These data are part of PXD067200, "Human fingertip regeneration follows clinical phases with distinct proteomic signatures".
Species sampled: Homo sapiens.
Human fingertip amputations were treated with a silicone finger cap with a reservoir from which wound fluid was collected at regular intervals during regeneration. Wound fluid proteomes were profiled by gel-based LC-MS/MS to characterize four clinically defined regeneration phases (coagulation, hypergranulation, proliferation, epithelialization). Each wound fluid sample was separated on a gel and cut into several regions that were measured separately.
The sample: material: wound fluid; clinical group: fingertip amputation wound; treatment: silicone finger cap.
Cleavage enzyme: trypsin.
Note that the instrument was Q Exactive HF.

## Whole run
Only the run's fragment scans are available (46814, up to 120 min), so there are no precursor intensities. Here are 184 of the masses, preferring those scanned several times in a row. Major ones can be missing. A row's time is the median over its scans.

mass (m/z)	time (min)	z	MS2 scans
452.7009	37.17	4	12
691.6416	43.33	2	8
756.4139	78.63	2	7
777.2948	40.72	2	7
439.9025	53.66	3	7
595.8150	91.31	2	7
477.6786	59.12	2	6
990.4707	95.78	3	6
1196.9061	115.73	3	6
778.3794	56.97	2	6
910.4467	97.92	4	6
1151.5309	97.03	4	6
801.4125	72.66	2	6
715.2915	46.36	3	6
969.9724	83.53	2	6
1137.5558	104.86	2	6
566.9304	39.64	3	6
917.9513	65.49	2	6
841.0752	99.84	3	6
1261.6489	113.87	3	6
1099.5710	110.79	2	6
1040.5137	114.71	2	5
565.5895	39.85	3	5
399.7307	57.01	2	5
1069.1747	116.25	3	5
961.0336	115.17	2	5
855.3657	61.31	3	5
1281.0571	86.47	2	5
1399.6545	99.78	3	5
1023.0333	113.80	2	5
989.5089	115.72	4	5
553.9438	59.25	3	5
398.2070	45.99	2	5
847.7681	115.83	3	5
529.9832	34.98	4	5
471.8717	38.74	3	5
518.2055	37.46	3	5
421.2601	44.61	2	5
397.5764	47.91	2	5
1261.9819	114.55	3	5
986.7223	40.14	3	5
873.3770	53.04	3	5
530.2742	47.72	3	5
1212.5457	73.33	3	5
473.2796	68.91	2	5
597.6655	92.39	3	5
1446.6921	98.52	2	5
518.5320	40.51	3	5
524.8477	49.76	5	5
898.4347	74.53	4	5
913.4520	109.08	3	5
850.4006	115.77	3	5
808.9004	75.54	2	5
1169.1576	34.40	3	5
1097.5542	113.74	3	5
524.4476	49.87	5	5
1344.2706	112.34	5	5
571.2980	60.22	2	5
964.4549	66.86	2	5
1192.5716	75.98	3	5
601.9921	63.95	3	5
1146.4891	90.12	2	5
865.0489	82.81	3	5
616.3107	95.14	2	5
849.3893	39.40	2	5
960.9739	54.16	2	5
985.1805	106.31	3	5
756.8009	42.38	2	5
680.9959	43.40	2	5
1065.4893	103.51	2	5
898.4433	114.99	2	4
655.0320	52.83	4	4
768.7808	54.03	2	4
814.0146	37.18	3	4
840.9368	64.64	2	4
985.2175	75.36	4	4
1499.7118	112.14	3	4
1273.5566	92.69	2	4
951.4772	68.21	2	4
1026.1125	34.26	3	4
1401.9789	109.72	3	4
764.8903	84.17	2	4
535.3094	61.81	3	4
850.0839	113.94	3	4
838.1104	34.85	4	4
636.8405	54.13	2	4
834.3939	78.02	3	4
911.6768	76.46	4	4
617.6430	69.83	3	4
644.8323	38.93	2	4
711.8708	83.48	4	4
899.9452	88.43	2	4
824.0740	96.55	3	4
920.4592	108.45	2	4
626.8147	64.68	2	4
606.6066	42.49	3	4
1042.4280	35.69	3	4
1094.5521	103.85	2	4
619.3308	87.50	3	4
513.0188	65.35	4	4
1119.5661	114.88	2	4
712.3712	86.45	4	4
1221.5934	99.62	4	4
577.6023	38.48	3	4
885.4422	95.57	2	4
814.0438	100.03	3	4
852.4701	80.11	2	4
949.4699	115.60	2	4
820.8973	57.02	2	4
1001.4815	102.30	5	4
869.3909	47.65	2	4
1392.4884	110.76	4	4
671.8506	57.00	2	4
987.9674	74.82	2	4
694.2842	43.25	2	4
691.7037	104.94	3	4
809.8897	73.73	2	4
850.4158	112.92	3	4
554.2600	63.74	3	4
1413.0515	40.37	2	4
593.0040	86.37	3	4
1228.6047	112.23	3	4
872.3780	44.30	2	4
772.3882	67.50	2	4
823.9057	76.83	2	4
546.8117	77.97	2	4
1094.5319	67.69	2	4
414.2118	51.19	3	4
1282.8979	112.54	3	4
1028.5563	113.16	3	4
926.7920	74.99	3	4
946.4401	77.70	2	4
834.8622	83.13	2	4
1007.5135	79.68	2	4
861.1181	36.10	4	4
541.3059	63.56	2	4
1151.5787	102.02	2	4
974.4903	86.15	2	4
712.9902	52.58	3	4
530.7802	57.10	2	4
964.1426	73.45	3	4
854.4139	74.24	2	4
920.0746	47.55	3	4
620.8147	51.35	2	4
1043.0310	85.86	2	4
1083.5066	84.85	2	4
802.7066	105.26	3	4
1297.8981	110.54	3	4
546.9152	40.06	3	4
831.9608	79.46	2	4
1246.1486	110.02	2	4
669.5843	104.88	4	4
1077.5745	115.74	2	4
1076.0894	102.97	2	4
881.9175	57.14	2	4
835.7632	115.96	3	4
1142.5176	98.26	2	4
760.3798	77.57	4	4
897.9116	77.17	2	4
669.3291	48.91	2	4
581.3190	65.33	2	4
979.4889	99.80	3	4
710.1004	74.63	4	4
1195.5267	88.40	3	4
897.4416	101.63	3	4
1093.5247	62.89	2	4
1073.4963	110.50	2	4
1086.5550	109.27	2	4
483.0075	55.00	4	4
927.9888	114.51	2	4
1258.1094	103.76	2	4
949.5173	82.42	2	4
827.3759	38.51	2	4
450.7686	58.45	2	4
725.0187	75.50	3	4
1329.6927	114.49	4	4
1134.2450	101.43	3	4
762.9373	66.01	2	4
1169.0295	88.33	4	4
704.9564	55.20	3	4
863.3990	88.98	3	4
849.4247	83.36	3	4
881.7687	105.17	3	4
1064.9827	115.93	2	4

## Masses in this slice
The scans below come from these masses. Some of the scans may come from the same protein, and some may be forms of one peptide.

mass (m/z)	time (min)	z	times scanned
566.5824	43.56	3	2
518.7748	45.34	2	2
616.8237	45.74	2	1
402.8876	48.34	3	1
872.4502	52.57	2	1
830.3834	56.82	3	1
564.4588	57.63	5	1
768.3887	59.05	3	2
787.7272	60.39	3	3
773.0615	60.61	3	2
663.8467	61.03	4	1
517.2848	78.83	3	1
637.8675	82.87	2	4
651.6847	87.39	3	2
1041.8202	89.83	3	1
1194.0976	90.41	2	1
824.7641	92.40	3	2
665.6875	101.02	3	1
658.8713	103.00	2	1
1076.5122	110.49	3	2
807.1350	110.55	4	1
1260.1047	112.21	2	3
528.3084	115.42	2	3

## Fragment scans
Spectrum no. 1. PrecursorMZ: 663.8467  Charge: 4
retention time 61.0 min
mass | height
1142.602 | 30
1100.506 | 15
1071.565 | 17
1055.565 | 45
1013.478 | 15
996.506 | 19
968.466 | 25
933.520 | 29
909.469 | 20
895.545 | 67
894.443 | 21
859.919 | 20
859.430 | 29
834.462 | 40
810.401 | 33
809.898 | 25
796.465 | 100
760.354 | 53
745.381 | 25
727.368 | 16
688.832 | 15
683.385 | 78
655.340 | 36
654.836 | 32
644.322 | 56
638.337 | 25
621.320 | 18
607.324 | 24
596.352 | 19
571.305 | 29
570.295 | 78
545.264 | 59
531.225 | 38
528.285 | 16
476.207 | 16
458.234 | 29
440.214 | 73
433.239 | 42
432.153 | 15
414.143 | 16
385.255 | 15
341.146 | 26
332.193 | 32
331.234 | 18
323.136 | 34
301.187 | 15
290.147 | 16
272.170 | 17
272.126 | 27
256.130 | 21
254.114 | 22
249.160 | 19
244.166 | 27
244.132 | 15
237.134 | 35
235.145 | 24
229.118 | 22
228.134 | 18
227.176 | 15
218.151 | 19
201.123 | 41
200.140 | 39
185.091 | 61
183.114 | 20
Fragment matches: nothing assigned
ID: no peptide assigned

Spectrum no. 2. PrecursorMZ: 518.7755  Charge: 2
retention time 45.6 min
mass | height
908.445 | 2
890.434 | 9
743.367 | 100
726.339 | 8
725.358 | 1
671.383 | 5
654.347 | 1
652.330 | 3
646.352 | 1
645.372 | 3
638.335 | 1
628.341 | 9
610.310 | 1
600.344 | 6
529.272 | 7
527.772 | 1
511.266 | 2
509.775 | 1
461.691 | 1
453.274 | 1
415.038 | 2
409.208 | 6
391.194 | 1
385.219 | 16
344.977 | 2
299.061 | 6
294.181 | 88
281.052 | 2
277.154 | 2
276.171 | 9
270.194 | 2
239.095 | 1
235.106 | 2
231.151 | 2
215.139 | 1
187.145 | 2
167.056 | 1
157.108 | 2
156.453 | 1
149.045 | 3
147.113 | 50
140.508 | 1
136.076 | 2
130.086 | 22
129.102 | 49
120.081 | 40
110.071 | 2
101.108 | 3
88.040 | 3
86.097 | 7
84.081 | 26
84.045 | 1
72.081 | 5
Fragment matches: 147.11 (y1 +K); 294.18 (y2 +F); 409.21 (y3 +D); 652.33 (y6 +GSV); 270.19 (b2 +RL); 385.22 (b3 +D); 529.27 (b5 +GS); 628.34 (b6 +V); 743.37 (b7 +D); 890.43 (b8 +F); 129.10 (y1-H2O); 130.09 (y1-NH3); 276.17 (y2-H2O); 277.15 (y2-NH3); 391.19 (y3-H2O); 511.27 (b5-H2O); 725.36 (b7-H2O); 726.34 (b7-NH3); 600.34 (a6); 509.78 (p-H2O++); 72.08 (imm(V)); 84.08 (imm(K-NH3)); 86.10 (imm(L/I)); 88.04 (imm(D)); 101.11 (imm(K)); 120.08 (imm(F))
ID: RLDGSVDFK (confidence 0.99)

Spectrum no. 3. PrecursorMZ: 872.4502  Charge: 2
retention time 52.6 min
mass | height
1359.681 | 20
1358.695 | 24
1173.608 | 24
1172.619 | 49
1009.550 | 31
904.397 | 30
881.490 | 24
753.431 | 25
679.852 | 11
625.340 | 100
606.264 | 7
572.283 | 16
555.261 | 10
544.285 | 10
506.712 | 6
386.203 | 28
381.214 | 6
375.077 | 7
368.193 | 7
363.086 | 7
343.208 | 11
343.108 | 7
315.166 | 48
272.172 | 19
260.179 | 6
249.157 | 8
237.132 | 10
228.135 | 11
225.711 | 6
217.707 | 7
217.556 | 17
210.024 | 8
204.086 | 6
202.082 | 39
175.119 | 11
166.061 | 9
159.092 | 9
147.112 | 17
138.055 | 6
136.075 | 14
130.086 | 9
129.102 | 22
Fragment matches: 175.12 (y1 +R); 272.17 (y2 +P); 343.21 (y3 +A); 625.34 (y6 +PGQ); 753.43 (y7 +K); 881.49 (y8 +Q); 1009.55 (y9 +Q); 1172.62 (y10 +Y); 1358.70 (y11 +W); 679.85 (y11++); 202.08 (b2 +SN); 315.17 (b3 +L); 386.20 (b4 +A); 572.28 (b5 +W); 368.19 (b4-H2O); 555.26 (b5-NH3); 544.29 (a5); 228.14 (internal-NL); 606.26 (internal-WYQQ); 136.08 (imm(Y)); 159.09 (imm(W))
ID: SNLAWYQQKPGQAPR (confidence 0.99)

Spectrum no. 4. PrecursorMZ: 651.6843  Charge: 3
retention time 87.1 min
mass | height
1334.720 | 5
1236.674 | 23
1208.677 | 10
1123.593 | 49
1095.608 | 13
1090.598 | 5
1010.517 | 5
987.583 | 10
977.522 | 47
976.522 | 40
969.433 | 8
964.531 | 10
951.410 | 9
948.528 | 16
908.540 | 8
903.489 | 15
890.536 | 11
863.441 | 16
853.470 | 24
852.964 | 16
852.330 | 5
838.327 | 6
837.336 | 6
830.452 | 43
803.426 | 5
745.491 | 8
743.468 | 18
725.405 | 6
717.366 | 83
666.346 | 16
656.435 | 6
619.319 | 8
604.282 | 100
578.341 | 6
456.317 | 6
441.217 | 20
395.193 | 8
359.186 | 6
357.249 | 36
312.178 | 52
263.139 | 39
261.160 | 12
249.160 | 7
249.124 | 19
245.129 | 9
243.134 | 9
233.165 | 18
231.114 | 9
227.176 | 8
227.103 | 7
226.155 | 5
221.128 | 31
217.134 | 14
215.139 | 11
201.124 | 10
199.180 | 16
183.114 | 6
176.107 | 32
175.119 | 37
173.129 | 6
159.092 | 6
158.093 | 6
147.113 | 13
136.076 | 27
Fragment matches: 175.12 (y1 +R); 312.18 (y2 +H); 441.22 (y3 +E); 604.28 (y4 +Y); 717.37 (y5 +I); 359.19 (y5++); 830.45 (y6 +L); 977.52 (y7 +F); 1090.60 (y8 +L); 1334.72 (y10 +PF); 803.43 (y12++ +DR); 852.96 (y13++ +V); 903.49 (y14++ +T); 249.12 (b2 +FT); 619.32 (b5 +VDR); 863.44 (b7 +PF); 976.52 (b8 +L); 1123.59 (b9 +F); 1236.67 (b10 +L); 158.09 (y1-NH3); 231.11 (b2-H2O); 221.13 (a2); 948.53 (a8); 1208.68 (a10); 173.13 (internal-TV-CO); 183.11 (internal-TV-H2O); 199.18 (internal-LI-CO); 201.12 (internal-TV); 217.13 (internal-PF-CO); 227.18 (internal-LI); 233.17 (internal-FL-CO); 245.13 (internal-PF); 261.16 (internal-FL); 136.08 (imm(Y)); 853.47 (y13++ isotope)
ID: FTVDRPFLFLIYEHR (confidence 0.99)

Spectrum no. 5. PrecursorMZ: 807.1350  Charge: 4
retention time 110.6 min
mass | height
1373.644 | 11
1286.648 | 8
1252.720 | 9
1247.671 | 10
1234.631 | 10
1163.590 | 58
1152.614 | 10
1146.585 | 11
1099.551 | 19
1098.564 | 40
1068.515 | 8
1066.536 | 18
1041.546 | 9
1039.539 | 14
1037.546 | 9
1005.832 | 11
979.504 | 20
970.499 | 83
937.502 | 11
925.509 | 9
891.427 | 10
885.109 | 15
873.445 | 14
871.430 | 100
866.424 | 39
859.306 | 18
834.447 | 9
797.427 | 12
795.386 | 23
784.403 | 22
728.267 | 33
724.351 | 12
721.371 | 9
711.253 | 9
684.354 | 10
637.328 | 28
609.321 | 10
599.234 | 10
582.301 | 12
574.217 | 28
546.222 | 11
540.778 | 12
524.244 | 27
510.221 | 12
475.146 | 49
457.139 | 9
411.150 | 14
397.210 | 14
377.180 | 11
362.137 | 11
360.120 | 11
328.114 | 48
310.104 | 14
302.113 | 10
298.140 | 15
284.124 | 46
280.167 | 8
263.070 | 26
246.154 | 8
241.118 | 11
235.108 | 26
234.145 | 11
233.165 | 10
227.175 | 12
Fragment matches: 377.18 (y3 +SDR); 524.24 (y4 +F); 637.33 (y5 +L); 784.40 (y6 +F); 871.43 (y7 +S); 970.50 (y8 +V); 1098.56 (y9 +Q); 328.11 (b3 +DPD); 475.15 (b4 +M[+15.9949]); 574.22 (b5 +V); 540.78 (y9-H2O++); 310.10 (b3-H2O); 411.15 (b4-CH4SO); 457.14 (b4-H2O); 510.22 (b5-CH4SO); 546.22 (a5); 360.12 (internal-PDM[+15.9949]); 362.14 (internal-DM[+15.9949]V)
ID: DPDM[+15.9949]VWDFWSLRPESLHQVSFLFSDR (confidence 0.90)

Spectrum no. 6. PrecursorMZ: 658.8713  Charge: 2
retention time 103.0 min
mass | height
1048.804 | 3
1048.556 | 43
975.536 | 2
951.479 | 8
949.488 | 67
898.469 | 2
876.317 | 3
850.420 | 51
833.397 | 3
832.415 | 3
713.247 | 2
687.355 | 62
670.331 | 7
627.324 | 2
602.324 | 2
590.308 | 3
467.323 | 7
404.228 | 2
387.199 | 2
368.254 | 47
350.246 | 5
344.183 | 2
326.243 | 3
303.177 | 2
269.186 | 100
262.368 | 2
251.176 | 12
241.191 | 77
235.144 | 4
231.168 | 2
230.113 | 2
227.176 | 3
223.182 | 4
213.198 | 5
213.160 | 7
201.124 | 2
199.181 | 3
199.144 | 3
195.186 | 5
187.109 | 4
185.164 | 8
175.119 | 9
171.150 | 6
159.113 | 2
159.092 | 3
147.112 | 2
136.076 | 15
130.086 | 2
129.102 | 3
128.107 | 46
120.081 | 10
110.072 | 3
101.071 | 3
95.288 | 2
Fragment matches: 175.12 (y1 +R); 303.18 (y2 +Q); 404.23 (y3 +T); 590.31 (y4 +W); 687.36 (y5 +P); 344.18 (y5++); 850.42 (y6 +Y); 949.49 (y7 +V); 1048.56 (y8 +V); 269.19 (b2 +[+42.0106]-LL); 368.25 (b3 +V); 467.32 (b4 +V); 387.20 (y3-NH3); 670.33 (y5-NH3); 832.42 (y6-H2O); 833.40 (y6-NH3); 251.18 (b2-H2O); 350.25 (b3-H2O); 128.11 (a1); 241.19 (a2); 171.15 (internal-VV-CO); 185.16 (internal-LV-CO); 199.14 (internal-VV); 213.16 (internal-LV); 230.11 (internal-TQ); 101.07 (imm(Q)); 136.08 (imm(Y)); 159.09 (imm(W))
ID: [+42.0106]-LLVVYPWTQR (confidence 0.70)

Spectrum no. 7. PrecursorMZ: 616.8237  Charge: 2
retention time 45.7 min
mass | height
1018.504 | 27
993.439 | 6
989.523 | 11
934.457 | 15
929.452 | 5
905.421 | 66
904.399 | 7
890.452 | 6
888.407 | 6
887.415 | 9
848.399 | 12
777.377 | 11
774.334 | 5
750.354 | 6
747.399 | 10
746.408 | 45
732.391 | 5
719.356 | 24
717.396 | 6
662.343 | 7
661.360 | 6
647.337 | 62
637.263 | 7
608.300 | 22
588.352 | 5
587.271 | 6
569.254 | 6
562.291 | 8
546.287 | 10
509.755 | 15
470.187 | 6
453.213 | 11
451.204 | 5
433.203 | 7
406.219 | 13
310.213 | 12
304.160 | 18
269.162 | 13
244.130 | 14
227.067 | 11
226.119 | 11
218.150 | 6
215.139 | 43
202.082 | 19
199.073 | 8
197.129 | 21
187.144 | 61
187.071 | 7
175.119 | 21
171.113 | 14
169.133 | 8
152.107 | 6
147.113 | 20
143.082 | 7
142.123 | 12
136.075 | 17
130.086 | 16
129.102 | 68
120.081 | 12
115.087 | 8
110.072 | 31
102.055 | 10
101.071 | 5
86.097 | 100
Fragment matches: 269.16 (y2 +HL); 406.22 (y3 +H); 662.34 (y5 +QQ); 719.36 (y6 +G); 848.40 (y7 +E); 905.42 (y8 +G); 453.21 (y8++); 1018.50 (y9 +I); 509.76 (y9++); 215.14 (b2 +LT); 887.42 (y8-H2O); 197.13 (b2-H2O); 310.21 (b3-H2O); 187.14 (a2); 608.30 (p-NH3++); 171.11 (internal-IG); 187.07 (internal-GE); 451.20 (internal-GQQH); 86.10 (imm(L/I)); 101.07 (imm(Q)); 102.06 (imm(E)); 110.07 (imm(H))
ID: LTIGEGQQHHL (confidence 0.99)

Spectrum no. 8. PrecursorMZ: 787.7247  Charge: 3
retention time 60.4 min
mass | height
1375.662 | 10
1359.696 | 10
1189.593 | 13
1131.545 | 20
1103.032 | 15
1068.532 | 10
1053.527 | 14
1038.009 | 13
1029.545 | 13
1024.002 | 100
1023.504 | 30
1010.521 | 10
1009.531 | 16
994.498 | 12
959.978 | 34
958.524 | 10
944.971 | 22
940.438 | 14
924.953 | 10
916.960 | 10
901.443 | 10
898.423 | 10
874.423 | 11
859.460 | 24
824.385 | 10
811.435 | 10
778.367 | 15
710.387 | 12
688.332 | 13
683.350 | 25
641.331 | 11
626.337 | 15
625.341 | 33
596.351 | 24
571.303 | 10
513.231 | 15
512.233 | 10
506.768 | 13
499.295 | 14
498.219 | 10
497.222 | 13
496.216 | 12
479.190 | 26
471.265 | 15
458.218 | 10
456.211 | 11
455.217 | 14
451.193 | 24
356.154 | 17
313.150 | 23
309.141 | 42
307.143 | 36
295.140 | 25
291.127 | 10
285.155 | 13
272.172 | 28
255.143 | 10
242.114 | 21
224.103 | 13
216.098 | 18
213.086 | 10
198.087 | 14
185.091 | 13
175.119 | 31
Against scan 3, this peptide measures about 617.27 Da heavier. The peaks in common include scan 3's y1, y2 and y6.
Fragment matches: 175.12 (y1 +R); 272.17 (y2 +P); 471.27 (y4 +QA); 625.34 (y6 +PG); 811.44 (y7 +K[+58.0055]); 901.44 (y15++); 944.97 (y16++ +S); 994.50 (y17++ +V); 1038.01 (y18++ +S); 874.42 (b9); 1131.55 (b11 +AW); 255.14 (y2-NH3); 356.15 (b4-H2O); 455.22 (b5-H2O); 456.21 (b5-NH3)
ID: ASQSVSSNLAWYQQK[+58.0055]PGQAPR (confidence 0.70)

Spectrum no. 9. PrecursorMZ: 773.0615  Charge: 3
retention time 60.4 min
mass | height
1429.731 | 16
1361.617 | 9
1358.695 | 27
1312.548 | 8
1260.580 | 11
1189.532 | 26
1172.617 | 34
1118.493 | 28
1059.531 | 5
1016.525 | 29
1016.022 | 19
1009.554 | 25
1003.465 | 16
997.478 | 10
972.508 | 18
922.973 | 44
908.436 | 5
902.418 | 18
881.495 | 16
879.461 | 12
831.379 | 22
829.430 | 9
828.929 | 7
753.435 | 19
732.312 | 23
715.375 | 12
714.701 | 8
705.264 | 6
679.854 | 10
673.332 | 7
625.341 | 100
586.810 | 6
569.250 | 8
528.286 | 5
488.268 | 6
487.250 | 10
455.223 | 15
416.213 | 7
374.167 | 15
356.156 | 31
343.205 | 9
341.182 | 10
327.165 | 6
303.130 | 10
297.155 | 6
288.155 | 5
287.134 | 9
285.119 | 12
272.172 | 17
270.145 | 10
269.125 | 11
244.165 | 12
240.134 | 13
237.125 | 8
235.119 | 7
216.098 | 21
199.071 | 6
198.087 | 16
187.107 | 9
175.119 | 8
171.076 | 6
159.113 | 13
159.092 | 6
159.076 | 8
Fragment matches: nothing assigned
ID: none found

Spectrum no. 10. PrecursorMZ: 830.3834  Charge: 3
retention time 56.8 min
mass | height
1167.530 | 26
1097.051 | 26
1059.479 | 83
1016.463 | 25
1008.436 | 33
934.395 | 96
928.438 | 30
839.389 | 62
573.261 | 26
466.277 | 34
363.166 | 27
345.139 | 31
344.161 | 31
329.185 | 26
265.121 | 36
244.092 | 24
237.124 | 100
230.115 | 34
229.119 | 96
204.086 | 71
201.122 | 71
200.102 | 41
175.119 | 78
Fragment matches: 175.12 (y1 +R); 466.28 (y3 +YK); 1016.46 (y17++); 229.12 (b2 +ID); 573.26 (b5 +TQD); 201.12 (a2); 345.14 (internal-DTQ)
ID: IDTQDIEASHYRGYGN[+0.9840]SDYKR (confidence 0.55); IDTQ[+0.9840]DIEASHYRGYGNSDYKR (confidence 0.20); IDTQDIEASHYRGYGNSDYKR selected as M+1 (confidence 0.05)
The extra dalton could be deamidation or an isotope peak.

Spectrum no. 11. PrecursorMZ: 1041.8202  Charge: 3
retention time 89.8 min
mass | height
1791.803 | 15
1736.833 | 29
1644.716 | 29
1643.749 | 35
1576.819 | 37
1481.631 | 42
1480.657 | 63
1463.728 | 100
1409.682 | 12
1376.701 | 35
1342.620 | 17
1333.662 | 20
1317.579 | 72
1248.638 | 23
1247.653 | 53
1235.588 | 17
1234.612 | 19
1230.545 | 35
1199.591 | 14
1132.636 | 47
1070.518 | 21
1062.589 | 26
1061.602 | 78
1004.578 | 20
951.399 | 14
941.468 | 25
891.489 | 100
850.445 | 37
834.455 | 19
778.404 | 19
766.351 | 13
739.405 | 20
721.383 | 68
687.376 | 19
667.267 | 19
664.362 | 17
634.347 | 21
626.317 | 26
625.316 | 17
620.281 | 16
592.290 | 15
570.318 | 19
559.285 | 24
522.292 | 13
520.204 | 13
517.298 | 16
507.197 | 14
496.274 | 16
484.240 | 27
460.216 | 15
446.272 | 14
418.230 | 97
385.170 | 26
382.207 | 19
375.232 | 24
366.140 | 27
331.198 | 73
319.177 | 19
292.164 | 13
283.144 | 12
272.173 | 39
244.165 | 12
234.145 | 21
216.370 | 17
Fragment matches: 234.15 (y2 +SK); 331.20 (y3 +P); 418.23 (y4 +S); 517.30 (y5 +V); 664.36 (y6 +F); 778.40 (y7 +N); 941.47 (y8 +Y); 1070.52 (y9 +E); 1230.55 (y10 +C[+57.0215]); 1317.58 (y11 +S); 1480.66 (y12 +Y); 292.16 (b2 +YK); 850.45 (b7); 1234.61 (b11); 1333.66 (b12 +V); 1463.73 (b13-NH3); 385.17 (internal-PTGE); 460.22 (internal-PFSQ); 484.24 (internal-PTGEV); 559.29 (internal-PFSQV)
ID: YKPFSQVPTGEVFYYSC[+57.0215]EYNFVSPSK (confidence 0.99)

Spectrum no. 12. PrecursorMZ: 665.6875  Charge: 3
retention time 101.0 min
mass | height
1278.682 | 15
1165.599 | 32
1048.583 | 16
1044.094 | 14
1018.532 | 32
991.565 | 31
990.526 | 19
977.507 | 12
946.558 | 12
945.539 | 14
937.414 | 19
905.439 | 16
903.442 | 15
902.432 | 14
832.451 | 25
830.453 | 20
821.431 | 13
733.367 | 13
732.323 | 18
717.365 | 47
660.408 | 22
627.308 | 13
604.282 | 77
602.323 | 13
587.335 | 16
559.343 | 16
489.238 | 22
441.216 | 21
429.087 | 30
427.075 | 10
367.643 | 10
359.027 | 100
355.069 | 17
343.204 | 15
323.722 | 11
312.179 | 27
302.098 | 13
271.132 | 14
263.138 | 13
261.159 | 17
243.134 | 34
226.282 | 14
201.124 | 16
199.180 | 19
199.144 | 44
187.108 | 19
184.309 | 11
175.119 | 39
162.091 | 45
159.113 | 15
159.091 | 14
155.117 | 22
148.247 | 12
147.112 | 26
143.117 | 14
Compared with scan 4, this peptide measures about 42.01 Da heavier. Recurring here: that scan's y1, y2, y3, y4, y5, y6 and y7. Moved by the same mass: that scan's b7 to 905.44, b8 to 1018.53, b9 to 1165.60, b10 to 1278.68.
Fragment matches: 175.12 (y1 +R); 312.18 (y2 +H); 441.22 (y3 +E); 604.28 (y4 +Y); 717.37 (y5 +I); 830.45 (y6 +L); 977.51 (y7 +F); 905.44 (b7); 1018.53 (b8 +L); 1165.60 (b9 +F); 1278.68 (b10 +L); 162.09 (a1); 263.14 (a2)
ID: [+42.0106]-FTVDRPFLFLIYEHR (confidence 0.60)

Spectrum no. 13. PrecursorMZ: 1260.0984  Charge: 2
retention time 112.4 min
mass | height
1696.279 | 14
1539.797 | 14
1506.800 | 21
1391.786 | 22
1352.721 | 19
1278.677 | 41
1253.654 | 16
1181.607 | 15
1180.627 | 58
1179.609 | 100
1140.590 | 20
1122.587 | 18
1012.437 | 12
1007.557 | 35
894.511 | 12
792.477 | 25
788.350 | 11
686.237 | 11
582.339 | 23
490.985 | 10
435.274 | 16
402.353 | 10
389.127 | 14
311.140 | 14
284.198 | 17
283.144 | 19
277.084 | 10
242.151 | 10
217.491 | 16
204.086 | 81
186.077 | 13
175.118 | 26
Fragment matches: 175.12 (y1 +R); 435.27 (y3 +FI); 582.34 (y4 +F); 792.48 (y6 +PI); 1007.56 (y8 +NT); 1122.59 (y9 +N[+0.9840]); 1179.61 (y10 +G); 1278.68 (y11 +V); 1391.79 (y12 +L); 1506.80 (y13 +D); 311.14 (b2 +FY); 283.14 (a2)
ID: FYTEDGNWDLVGN[+0.9840]NTPIFFIR (confidence 0.90)

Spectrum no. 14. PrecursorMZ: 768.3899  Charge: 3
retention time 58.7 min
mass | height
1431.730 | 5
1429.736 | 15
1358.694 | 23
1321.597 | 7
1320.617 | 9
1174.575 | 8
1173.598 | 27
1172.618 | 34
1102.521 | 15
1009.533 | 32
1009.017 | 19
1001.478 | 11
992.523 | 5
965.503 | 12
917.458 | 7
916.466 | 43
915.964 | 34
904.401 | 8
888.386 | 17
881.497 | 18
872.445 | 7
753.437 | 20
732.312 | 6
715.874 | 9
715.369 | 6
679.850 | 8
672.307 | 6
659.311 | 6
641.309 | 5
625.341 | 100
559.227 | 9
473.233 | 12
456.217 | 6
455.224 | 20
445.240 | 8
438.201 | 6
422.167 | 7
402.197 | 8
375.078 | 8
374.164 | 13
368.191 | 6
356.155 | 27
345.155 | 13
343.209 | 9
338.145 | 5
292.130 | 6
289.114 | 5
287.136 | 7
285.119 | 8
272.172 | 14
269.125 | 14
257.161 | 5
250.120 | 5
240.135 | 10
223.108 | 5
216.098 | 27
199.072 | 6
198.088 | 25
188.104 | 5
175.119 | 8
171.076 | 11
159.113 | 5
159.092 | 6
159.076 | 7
Against scan 3, the neutral mass is about 559.26 Da heavier. Recurring here: scan 3's y2, y3, y6, y7, y8, y10, y11 and y11++.
Fragment matches: 175.12 (y1 +R); 272.17 (y2 +P); 343.21 (y3 +A); 625.34 (y6 +PGQ); 753.44 (y7 +K); 881.50 (y8 +Q); 1172.62 (y10 +YQ); 1358.69 (y11 +W); 679.85 (y11++); 1429.74 (y12 +A); 715.37 (y12++); 872.45 (y15++ +SNL); 915.96 (y16++ +S); 965.50 (y17++ +V); 1009.02 (y18++ +S); 159.08 (b2 +AS); 287.14 (b3 +Q); 374.16 (b4 +S); 473.23 (b5 +V); 992.52 (y9-NH3); 269.13 (b3-H2O); 356.16 (b4-H2O); 455.22 (b5-H2O); 445.24 (a5); 188.10 (internal-SQ-CO); 198.09 (internal-SQ-H2O); 216.10 (internal-SQ); 257.16 (internal-QK); 289.11 (internal-SSN); 292.13 (internal-YQ); 402.20 (internal-SQSV); 159.09 (imm(W)); 715.87 (y12++ isotope); 916.47 (y16++ isotope)
ID: ASQSVSSNLAWYQQKPGQAPR (confidence 0.99)

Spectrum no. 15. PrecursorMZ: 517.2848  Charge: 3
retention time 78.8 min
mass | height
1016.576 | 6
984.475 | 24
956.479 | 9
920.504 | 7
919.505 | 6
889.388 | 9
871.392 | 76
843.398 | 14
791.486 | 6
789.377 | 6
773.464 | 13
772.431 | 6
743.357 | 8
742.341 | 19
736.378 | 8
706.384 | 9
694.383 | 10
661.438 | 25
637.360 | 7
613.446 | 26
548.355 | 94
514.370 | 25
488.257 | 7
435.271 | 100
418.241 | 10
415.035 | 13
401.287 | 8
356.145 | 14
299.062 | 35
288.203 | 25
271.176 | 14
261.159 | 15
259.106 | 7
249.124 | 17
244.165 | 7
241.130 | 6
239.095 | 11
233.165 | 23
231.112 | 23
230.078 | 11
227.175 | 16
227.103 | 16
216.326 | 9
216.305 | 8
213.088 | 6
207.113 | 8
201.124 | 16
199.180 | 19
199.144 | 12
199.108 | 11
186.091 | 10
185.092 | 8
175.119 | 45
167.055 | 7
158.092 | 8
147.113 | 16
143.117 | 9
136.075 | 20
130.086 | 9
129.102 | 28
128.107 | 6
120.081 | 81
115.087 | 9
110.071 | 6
Fragment matches: 175.12 (y1 +R); 288.20 (y2 +L); 435.27 (y3 +F); 548.36 (y4 +I); 661.44 (y5 +I); 1016.58 (y8 +PEE); 637.36 (y10++ +TR); 158.09 (y1-NH3); 271.18 (y2-NH3); 418.24 (y3-NH3); 259.11 (b2-H2O); 871.39 (b7-H2O); 984.48 (b8-H2O); 249.12 (a2); 199.11 (internal-PE-CO); 199.18 (internal-II-CO); 227.10 (internal-PE); 227.18 (internal-II); 233.17 (internal-IF-CO); 261.16 (internal-IF); 356.15 (internal-PEE); 120.08 (imm(F))
ID: EFTRPEEIIFLR (confidence 0.99)

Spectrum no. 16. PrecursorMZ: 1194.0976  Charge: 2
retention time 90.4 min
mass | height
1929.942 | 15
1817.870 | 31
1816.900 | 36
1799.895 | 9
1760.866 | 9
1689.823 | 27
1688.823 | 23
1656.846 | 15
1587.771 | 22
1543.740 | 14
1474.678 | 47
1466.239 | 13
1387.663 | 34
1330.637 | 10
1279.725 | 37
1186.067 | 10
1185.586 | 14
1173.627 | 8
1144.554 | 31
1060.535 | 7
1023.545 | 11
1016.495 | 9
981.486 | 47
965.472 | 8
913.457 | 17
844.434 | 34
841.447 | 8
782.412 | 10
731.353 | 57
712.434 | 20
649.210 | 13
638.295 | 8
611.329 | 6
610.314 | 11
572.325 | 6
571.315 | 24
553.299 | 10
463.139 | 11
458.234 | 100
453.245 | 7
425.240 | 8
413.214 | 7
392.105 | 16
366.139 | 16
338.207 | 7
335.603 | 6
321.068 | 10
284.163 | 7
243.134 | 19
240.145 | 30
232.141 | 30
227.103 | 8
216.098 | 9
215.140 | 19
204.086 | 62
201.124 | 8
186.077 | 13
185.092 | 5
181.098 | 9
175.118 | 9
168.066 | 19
Fragment matches: 175.12 (y1 +R); 232.14 (y2 +G); 458.23 (y4 +PE); 731.35 (y6 +C[+57.0215]L); 844.43 (y7 +L); 981.49 (y8 +H); 1144.55 (y9 +Y); 1330.64 (y10 +W); 1387.66 (y11 +G); 1474.68 (y12 +S); 1587.77 (y13 +L); 1688.82 (y14 +T); 1016.50 (y18++); 243.13 (b2 +EL); 571.32 (b5 +LSQ); 1543.74 (b14); 1656.85 (b15 +L); 1816.90 (b16 +C[+57.0215]); 1929.94 (b17 +L); 965.47 (b17++); 338.21 (b3-H2O); 425.24 (b4-H2O); 553.30 (b5-H2O); 610.31 (b6-H2O); 782.41 (b8-H2O); 215.14 (a2); 1185.59 (p-NH3++); 201.12 (internal-LS); 216.10 (internal-SQ); 227.10 (internal-PE); 1689.82 (y14 isotope)
ID: ELLSQGATLSGWYHLC[+57.0215]LPEGR (confidence 0.99)

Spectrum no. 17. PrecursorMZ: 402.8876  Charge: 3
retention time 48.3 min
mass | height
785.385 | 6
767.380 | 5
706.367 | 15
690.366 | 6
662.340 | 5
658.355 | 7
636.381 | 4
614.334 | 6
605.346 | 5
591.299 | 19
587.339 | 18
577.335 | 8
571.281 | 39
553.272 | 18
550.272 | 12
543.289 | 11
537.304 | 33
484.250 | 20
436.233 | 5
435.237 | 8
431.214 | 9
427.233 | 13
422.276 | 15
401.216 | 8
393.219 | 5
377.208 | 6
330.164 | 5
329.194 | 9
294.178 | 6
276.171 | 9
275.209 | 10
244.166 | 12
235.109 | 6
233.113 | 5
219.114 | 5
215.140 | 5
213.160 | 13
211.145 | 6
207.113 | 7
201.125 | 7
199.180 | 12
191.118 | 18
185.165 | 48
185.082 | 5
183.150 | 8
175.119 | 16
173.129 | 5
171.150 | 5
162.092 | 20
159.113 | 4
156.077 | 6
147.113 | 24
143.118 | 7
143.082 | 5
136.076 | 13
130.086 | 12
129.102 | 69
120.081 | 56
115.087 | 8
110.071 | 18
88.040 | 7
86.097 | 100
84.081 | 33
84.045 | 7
Fragment matches: 147.11 (y1 +K); 275.21 (y2 +K); 422.28 (y3 +F); 537.30 (y4 +D); 636.38 (y5 +V); 427.23 (b3 +[+42.0106]-RLD); 484.25 (b4 +G); 571.28 (b5 +S); 785.39 (b7 +VD); 129.10 (y1-H2O); 130.09 (y1-NH3); 706.37 (y6-NH3); 553.27 (b5-H2O); 767.38 (b7-H2O); 543.29 (a5); 276.17 (internal-FK); 84.08 (imm(K-NH3)); 86.10 (imm(L/I)); 88.04 (imm(D)); 120.08 (imm(F))
ID: [+42.0106]-RLDGSVDFKK (confidence 0.85)

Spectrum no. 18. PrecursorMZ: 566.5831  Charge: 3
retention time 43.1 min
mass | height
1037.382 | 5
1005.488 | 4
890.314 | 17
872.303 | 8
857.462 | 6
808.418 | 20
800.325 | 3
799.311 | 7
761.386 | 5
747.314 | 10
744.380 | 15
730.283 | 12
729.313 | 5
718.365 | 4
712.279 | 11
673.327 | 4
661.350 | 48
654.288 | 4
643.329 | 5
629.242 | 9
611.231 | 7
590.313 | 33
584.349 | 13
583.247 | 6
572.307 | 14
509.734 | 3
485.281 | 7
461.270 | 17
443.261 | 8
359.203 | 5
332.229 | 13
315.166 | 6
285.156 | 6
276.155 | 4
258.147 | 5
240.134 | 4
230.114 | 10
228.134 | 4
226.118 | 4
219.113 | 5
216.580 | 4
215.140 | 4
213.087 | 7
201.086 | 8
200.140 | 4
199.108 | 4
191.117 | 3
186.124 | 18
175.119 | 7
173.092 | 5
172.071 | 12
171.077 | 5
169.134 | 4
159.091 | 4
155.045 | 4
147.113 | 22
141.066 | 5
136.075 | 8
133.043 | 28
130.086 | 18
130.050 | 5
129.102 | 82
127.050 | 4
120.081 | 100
Fragment matches: nothing assigned
ID: none found

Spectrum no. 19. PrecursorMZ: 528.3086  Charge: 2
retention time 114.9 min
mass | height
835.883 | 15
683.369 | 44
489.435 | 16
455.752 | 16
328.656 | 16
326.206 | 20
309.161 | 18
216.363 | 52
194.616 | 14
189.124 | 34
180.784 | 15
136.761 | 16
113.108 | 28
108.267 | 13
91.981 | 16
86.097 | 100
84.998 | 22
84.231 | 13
Fragment matches: 189.12 (y2 +VA); 86.10 (imm(L/I))
ID: QLVAAGVLDVA (confidence 0.60)

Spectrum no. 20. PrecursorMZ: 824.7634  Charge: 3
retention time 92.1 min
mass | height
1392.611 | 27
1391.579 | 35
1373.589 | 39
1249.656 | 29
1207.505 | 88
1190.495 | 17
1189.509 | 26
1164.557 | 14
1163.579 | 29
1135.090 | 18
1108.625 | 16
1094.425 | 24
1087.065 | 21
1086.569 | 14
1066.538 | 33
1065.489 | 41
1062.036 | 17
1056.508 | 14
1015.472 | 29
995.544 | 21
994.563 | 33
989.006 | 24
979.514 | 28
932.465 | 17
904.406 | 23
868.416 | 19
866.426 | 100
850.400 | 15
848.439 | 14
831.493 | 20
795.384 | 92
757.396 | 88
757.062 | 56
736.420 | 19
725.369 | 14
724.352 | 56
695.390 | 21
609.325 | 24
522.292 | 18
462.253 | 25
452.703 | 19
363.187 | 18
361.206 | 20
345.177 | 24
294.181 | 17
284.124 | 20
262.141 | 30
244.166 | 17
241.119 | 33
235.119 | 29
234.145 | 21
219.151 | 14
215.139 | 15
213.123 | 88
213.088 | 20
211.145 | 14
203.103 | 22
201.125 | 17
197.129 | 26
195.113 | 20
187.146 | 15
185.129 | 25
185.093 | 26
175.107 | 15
Fragment matches: 262.14 (y2 +DK); 361.21 (y3 +V); 462.25 (y4 +T); 995.54 (y8); 1108.63 (y9 +L); 932.47 (y16++); 989.01 (y17++ +L); 1087.07 (y19++ +PV); 757.40 (y20+++ +P); 203.10 (b2 +TT); 1163.58 (b21++); 866.43 (y15-NH3++); 185.09 (b2-H2O); 175.11 (a2); 294.18 (internal-PPV); 522.29 (internal-PPVLD); 609.33 (internal-PPVLDS)
ID: TTPPVLDSDGSFFLYSR[+14.0157]LTVDK (confidence 0.35)

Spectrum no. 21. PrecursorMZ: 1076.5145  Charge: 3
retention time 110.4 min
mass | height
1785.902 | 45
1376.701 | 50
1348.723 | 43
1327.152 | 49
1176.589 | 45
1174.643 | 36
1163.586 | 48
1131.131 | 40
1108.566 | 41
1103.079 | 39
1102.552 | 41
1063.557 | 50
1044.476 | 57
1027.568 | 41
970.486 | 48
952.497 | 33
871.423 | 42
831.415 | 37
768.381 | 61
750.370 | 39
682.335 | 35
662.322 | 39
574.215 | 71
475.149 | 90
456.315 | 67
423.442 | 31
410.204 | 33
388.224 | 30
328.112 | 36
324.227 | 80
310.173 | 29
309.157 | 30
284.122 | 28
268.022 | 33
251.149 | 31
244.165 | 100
Fragment matches: 871.42 (y7); 970.49 (y8 +V); 1348.72 (y11 +LHQ); 831.42 (y14++ +PES); 1102.55 (y18++); 328.11 (b3 +DPD); 475.15 (b4 +M[+15.9949]); 574.22 (b5 +V); 952.50 (y8-H2O)
ID: DPDM[+15.9949]VWDFWSLRPESLHQVSFLFSDR selected as M+2 (confidence 0.85)

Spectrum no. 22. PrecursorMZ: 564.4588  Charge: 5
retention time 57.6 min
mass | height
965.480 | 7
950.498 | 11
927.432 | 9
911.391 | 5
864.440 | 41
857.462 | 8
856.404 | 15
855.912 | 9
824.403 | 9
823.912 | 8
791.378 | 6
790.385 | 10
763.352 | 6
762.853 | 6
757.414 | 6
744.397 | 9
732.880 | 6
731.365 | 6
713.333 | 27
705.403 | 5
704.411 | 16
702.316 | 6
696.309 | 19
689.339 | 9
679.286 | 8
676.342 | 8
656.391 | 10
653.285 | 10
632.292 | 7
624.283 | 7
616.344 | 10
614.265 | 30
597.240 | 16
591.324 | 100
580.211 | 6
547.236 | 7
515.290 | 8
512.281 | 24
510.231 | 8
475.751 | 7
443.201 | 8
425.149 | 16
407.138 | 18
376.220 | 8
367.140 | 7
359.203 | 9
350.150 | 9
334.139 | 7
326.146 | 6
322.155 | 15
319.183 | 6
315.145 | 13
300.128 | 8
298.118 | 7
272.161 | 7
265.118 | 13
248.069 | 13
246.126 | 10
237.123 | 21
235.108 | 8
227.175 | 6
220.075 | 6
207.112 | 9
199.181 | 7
Fragment matches: 376.22 (y3 +TQK); 676.34 (y5 +HY); 790.39 (y6 +N); 927.43 (y7 +H); 689.34 (y11++); 762.85 (y12++ +M[+15.9949]); 855.91 (y14++ +SV); 624.28 (y15+++ +C[+57.0215]); 653.29 (y16+++ +S); 702.32 (y17+++ +F); 315.15 (b2 +WQ); 443.20 (b3 +Q); 614.27 (b5 +GN); 713.33 (b6 +V); 298.12 (b2-NH3); 597.24 (b5-NH3); 696.31 (b6-NH3); 300.13 (internal-QGN); 763.35 (y12++ isotope)
ID: WQQGNVFSC[+57.0215]SVM[+15.9949]HEALHNHYTQK selected as M+1 (confidence 0.90)
Probably co-isolated: YTC[+57.0215]LPGYVR [z=2] - 265.12 (b2); 425.15 (b3); 591.32 (y5); 704.41 (y6); 864.44 (y7)

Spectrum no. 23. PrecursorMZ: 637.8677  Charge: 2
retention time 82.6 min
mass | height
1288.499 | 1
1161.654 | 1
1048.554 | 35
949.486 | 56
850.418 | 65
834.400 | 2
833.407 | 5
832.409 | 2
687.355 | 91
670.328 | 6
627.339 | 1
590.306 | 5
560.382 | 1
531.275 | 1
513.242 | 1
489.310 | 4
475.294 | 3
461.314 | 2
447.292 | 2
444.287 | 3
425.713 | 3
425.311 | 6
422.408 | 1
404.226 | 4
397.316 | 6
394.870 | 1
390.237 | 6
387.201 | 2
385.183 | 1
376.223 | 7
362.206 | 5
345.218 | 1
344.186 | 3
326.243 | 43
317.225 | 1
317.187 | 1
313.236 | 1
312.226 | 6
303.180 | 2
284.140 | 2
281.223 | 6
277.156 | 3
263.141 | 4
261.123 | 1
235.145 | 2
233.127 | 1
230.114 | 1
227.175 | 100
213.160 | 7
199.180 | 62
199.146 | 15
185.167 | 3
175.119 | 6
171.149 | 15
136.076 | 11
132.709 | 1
Fragment matches: 175.12 (y1 +R); 303.18 (y2 +Q); 404.23 (y3 +T); 590.31 (y4 +W); 687.36 (y5 +P); 344.19 (y5++); 850.42 (y6 +Y); 425.71 (y6++); 949.49 (y7 +V); 1048.55 (y8 +V); 1161.65 (y9 +L); 227.18 (b2 +LL); 326.24 (b3 +V); 425.31 (b4 +V); 387.20 (y3-NH3); 670.33 (y5-NH3); 832.41 (y6-H2O); 199.18 (a2); 397.32 (a4); 213.16 (internal-LV); 230.11 (internal-TQ); 233.13 (internal-YP-CO); 235.15 (internal-VY-CO); 261.12 (internal-YP); 263.14 (internal-VY); 284.14 (internal-PW); 312.23 (internal-LVV); 362.21 (internal-VVY); 475.29 (internal-LVVY); 513.24 (internal-PWTQ); 136.08 (imm(Y))
ID: LLVVYPWTQR (confidence 0.99)

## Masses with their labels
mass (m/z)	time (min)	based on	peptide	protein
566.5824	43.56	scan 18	unknown	-
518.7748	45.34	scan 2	RLDGSVDFK	FGG
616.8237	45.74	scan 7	LTIGEGQQHHL	FGG
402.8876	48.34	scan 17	[+42.0106]-RLDGSVDFKK	FGG
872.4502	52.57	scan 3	SNLAWYQQKPGQAPR	IGKV3D-15 (or a close relative)
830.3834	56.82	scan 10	IDTQDIEASHYRGYGN[+0.9840]SDYKR (uncertain)	C5, if the peptide is right
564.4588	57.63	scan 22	WQQGNVFSC[+57.0215]SVM[+15.9949]HEALHNHYTQK selected as M+1	Immunoglobulin gamma-1 heavy chain (P0DOX5) (or a close relative)
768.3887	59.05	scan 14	ASQSVSSNLAWYQQKPGQAPR	IGKV3D-15 (or a close relative)
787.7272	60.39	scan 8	ASQSVSSNLAWYQQK[+58.0055]PGQAPR (uncertain)	IGKV3D-15 (or a close relative), if the peptide is right
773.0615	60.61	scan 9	unknown	-
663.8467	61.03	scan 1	unknown	-
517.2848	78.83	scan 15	EFTRPEEIIFLR	FBLN1
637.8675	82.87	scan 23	LLVVYPWTQR	HBB (or a close relative)
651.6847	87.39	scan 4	FTVDRPFLFLIYEHR	SERPIND1
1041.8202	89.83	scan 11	YKPFSQVPTGEVFYYSC[+57.0215]EYNFVSPSK	CFHR1 (or a close relative)
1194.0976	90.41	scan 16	ELLSQGATLSGWYHLC[+57.0215]LPEGR	FCN3
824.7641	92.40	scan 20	TTPPVLDSDGSFFLYSR[+14.0157]LTVDK (only a guess)	IGHG4, if the peptide is right
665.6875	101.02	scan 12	[+42.0106]-FTVDRPFLFLIYEHR (uncertain)	SERPIND1, if the peptide is right
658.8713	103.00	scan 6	[+42.0106]-LLVVYPWTQR (uncertain)	HBB (or a close relative), if the peptide is right
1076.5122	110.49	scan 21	DPDM[+15.9949]VWDFWSLRPESLHQVSFLFSDR selected as M+2	CAT
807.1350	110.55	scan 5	DPDM[+15.9949]VWDFWSLRPESLHQVSFLFSDR	CAT
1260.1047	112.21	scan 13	FYTEDGNWDLVGN[+0.9840]NTPIFFIR	CAT
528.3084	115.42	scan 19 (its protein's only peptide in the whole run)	QLVAAGVLDVA (uncertain)	TRIM23, if the peptide is right (rests on one peptide)

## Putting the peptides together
- Scans 2, 7 and 17: 3 peptides of Fibrinogen gamma chain (FGG, P02679). These scans cover residues 223-232 and 418-428 of its 453 residues.
- Scans 3 and 14: 2 peptides of Immunoglobulin kappa variable 3D-15 (IGKV3D-15, A0A087WSY6). These scans cover residues 45-65 of its 115 residues. Each could also come from a close relative. Scan 8 may belong here too.
- Scans 5, 13 and 21: 2 peptides of Catalase (CAT, P04040). These scans cover residues 136-156 and 178-203 of its 527 residues.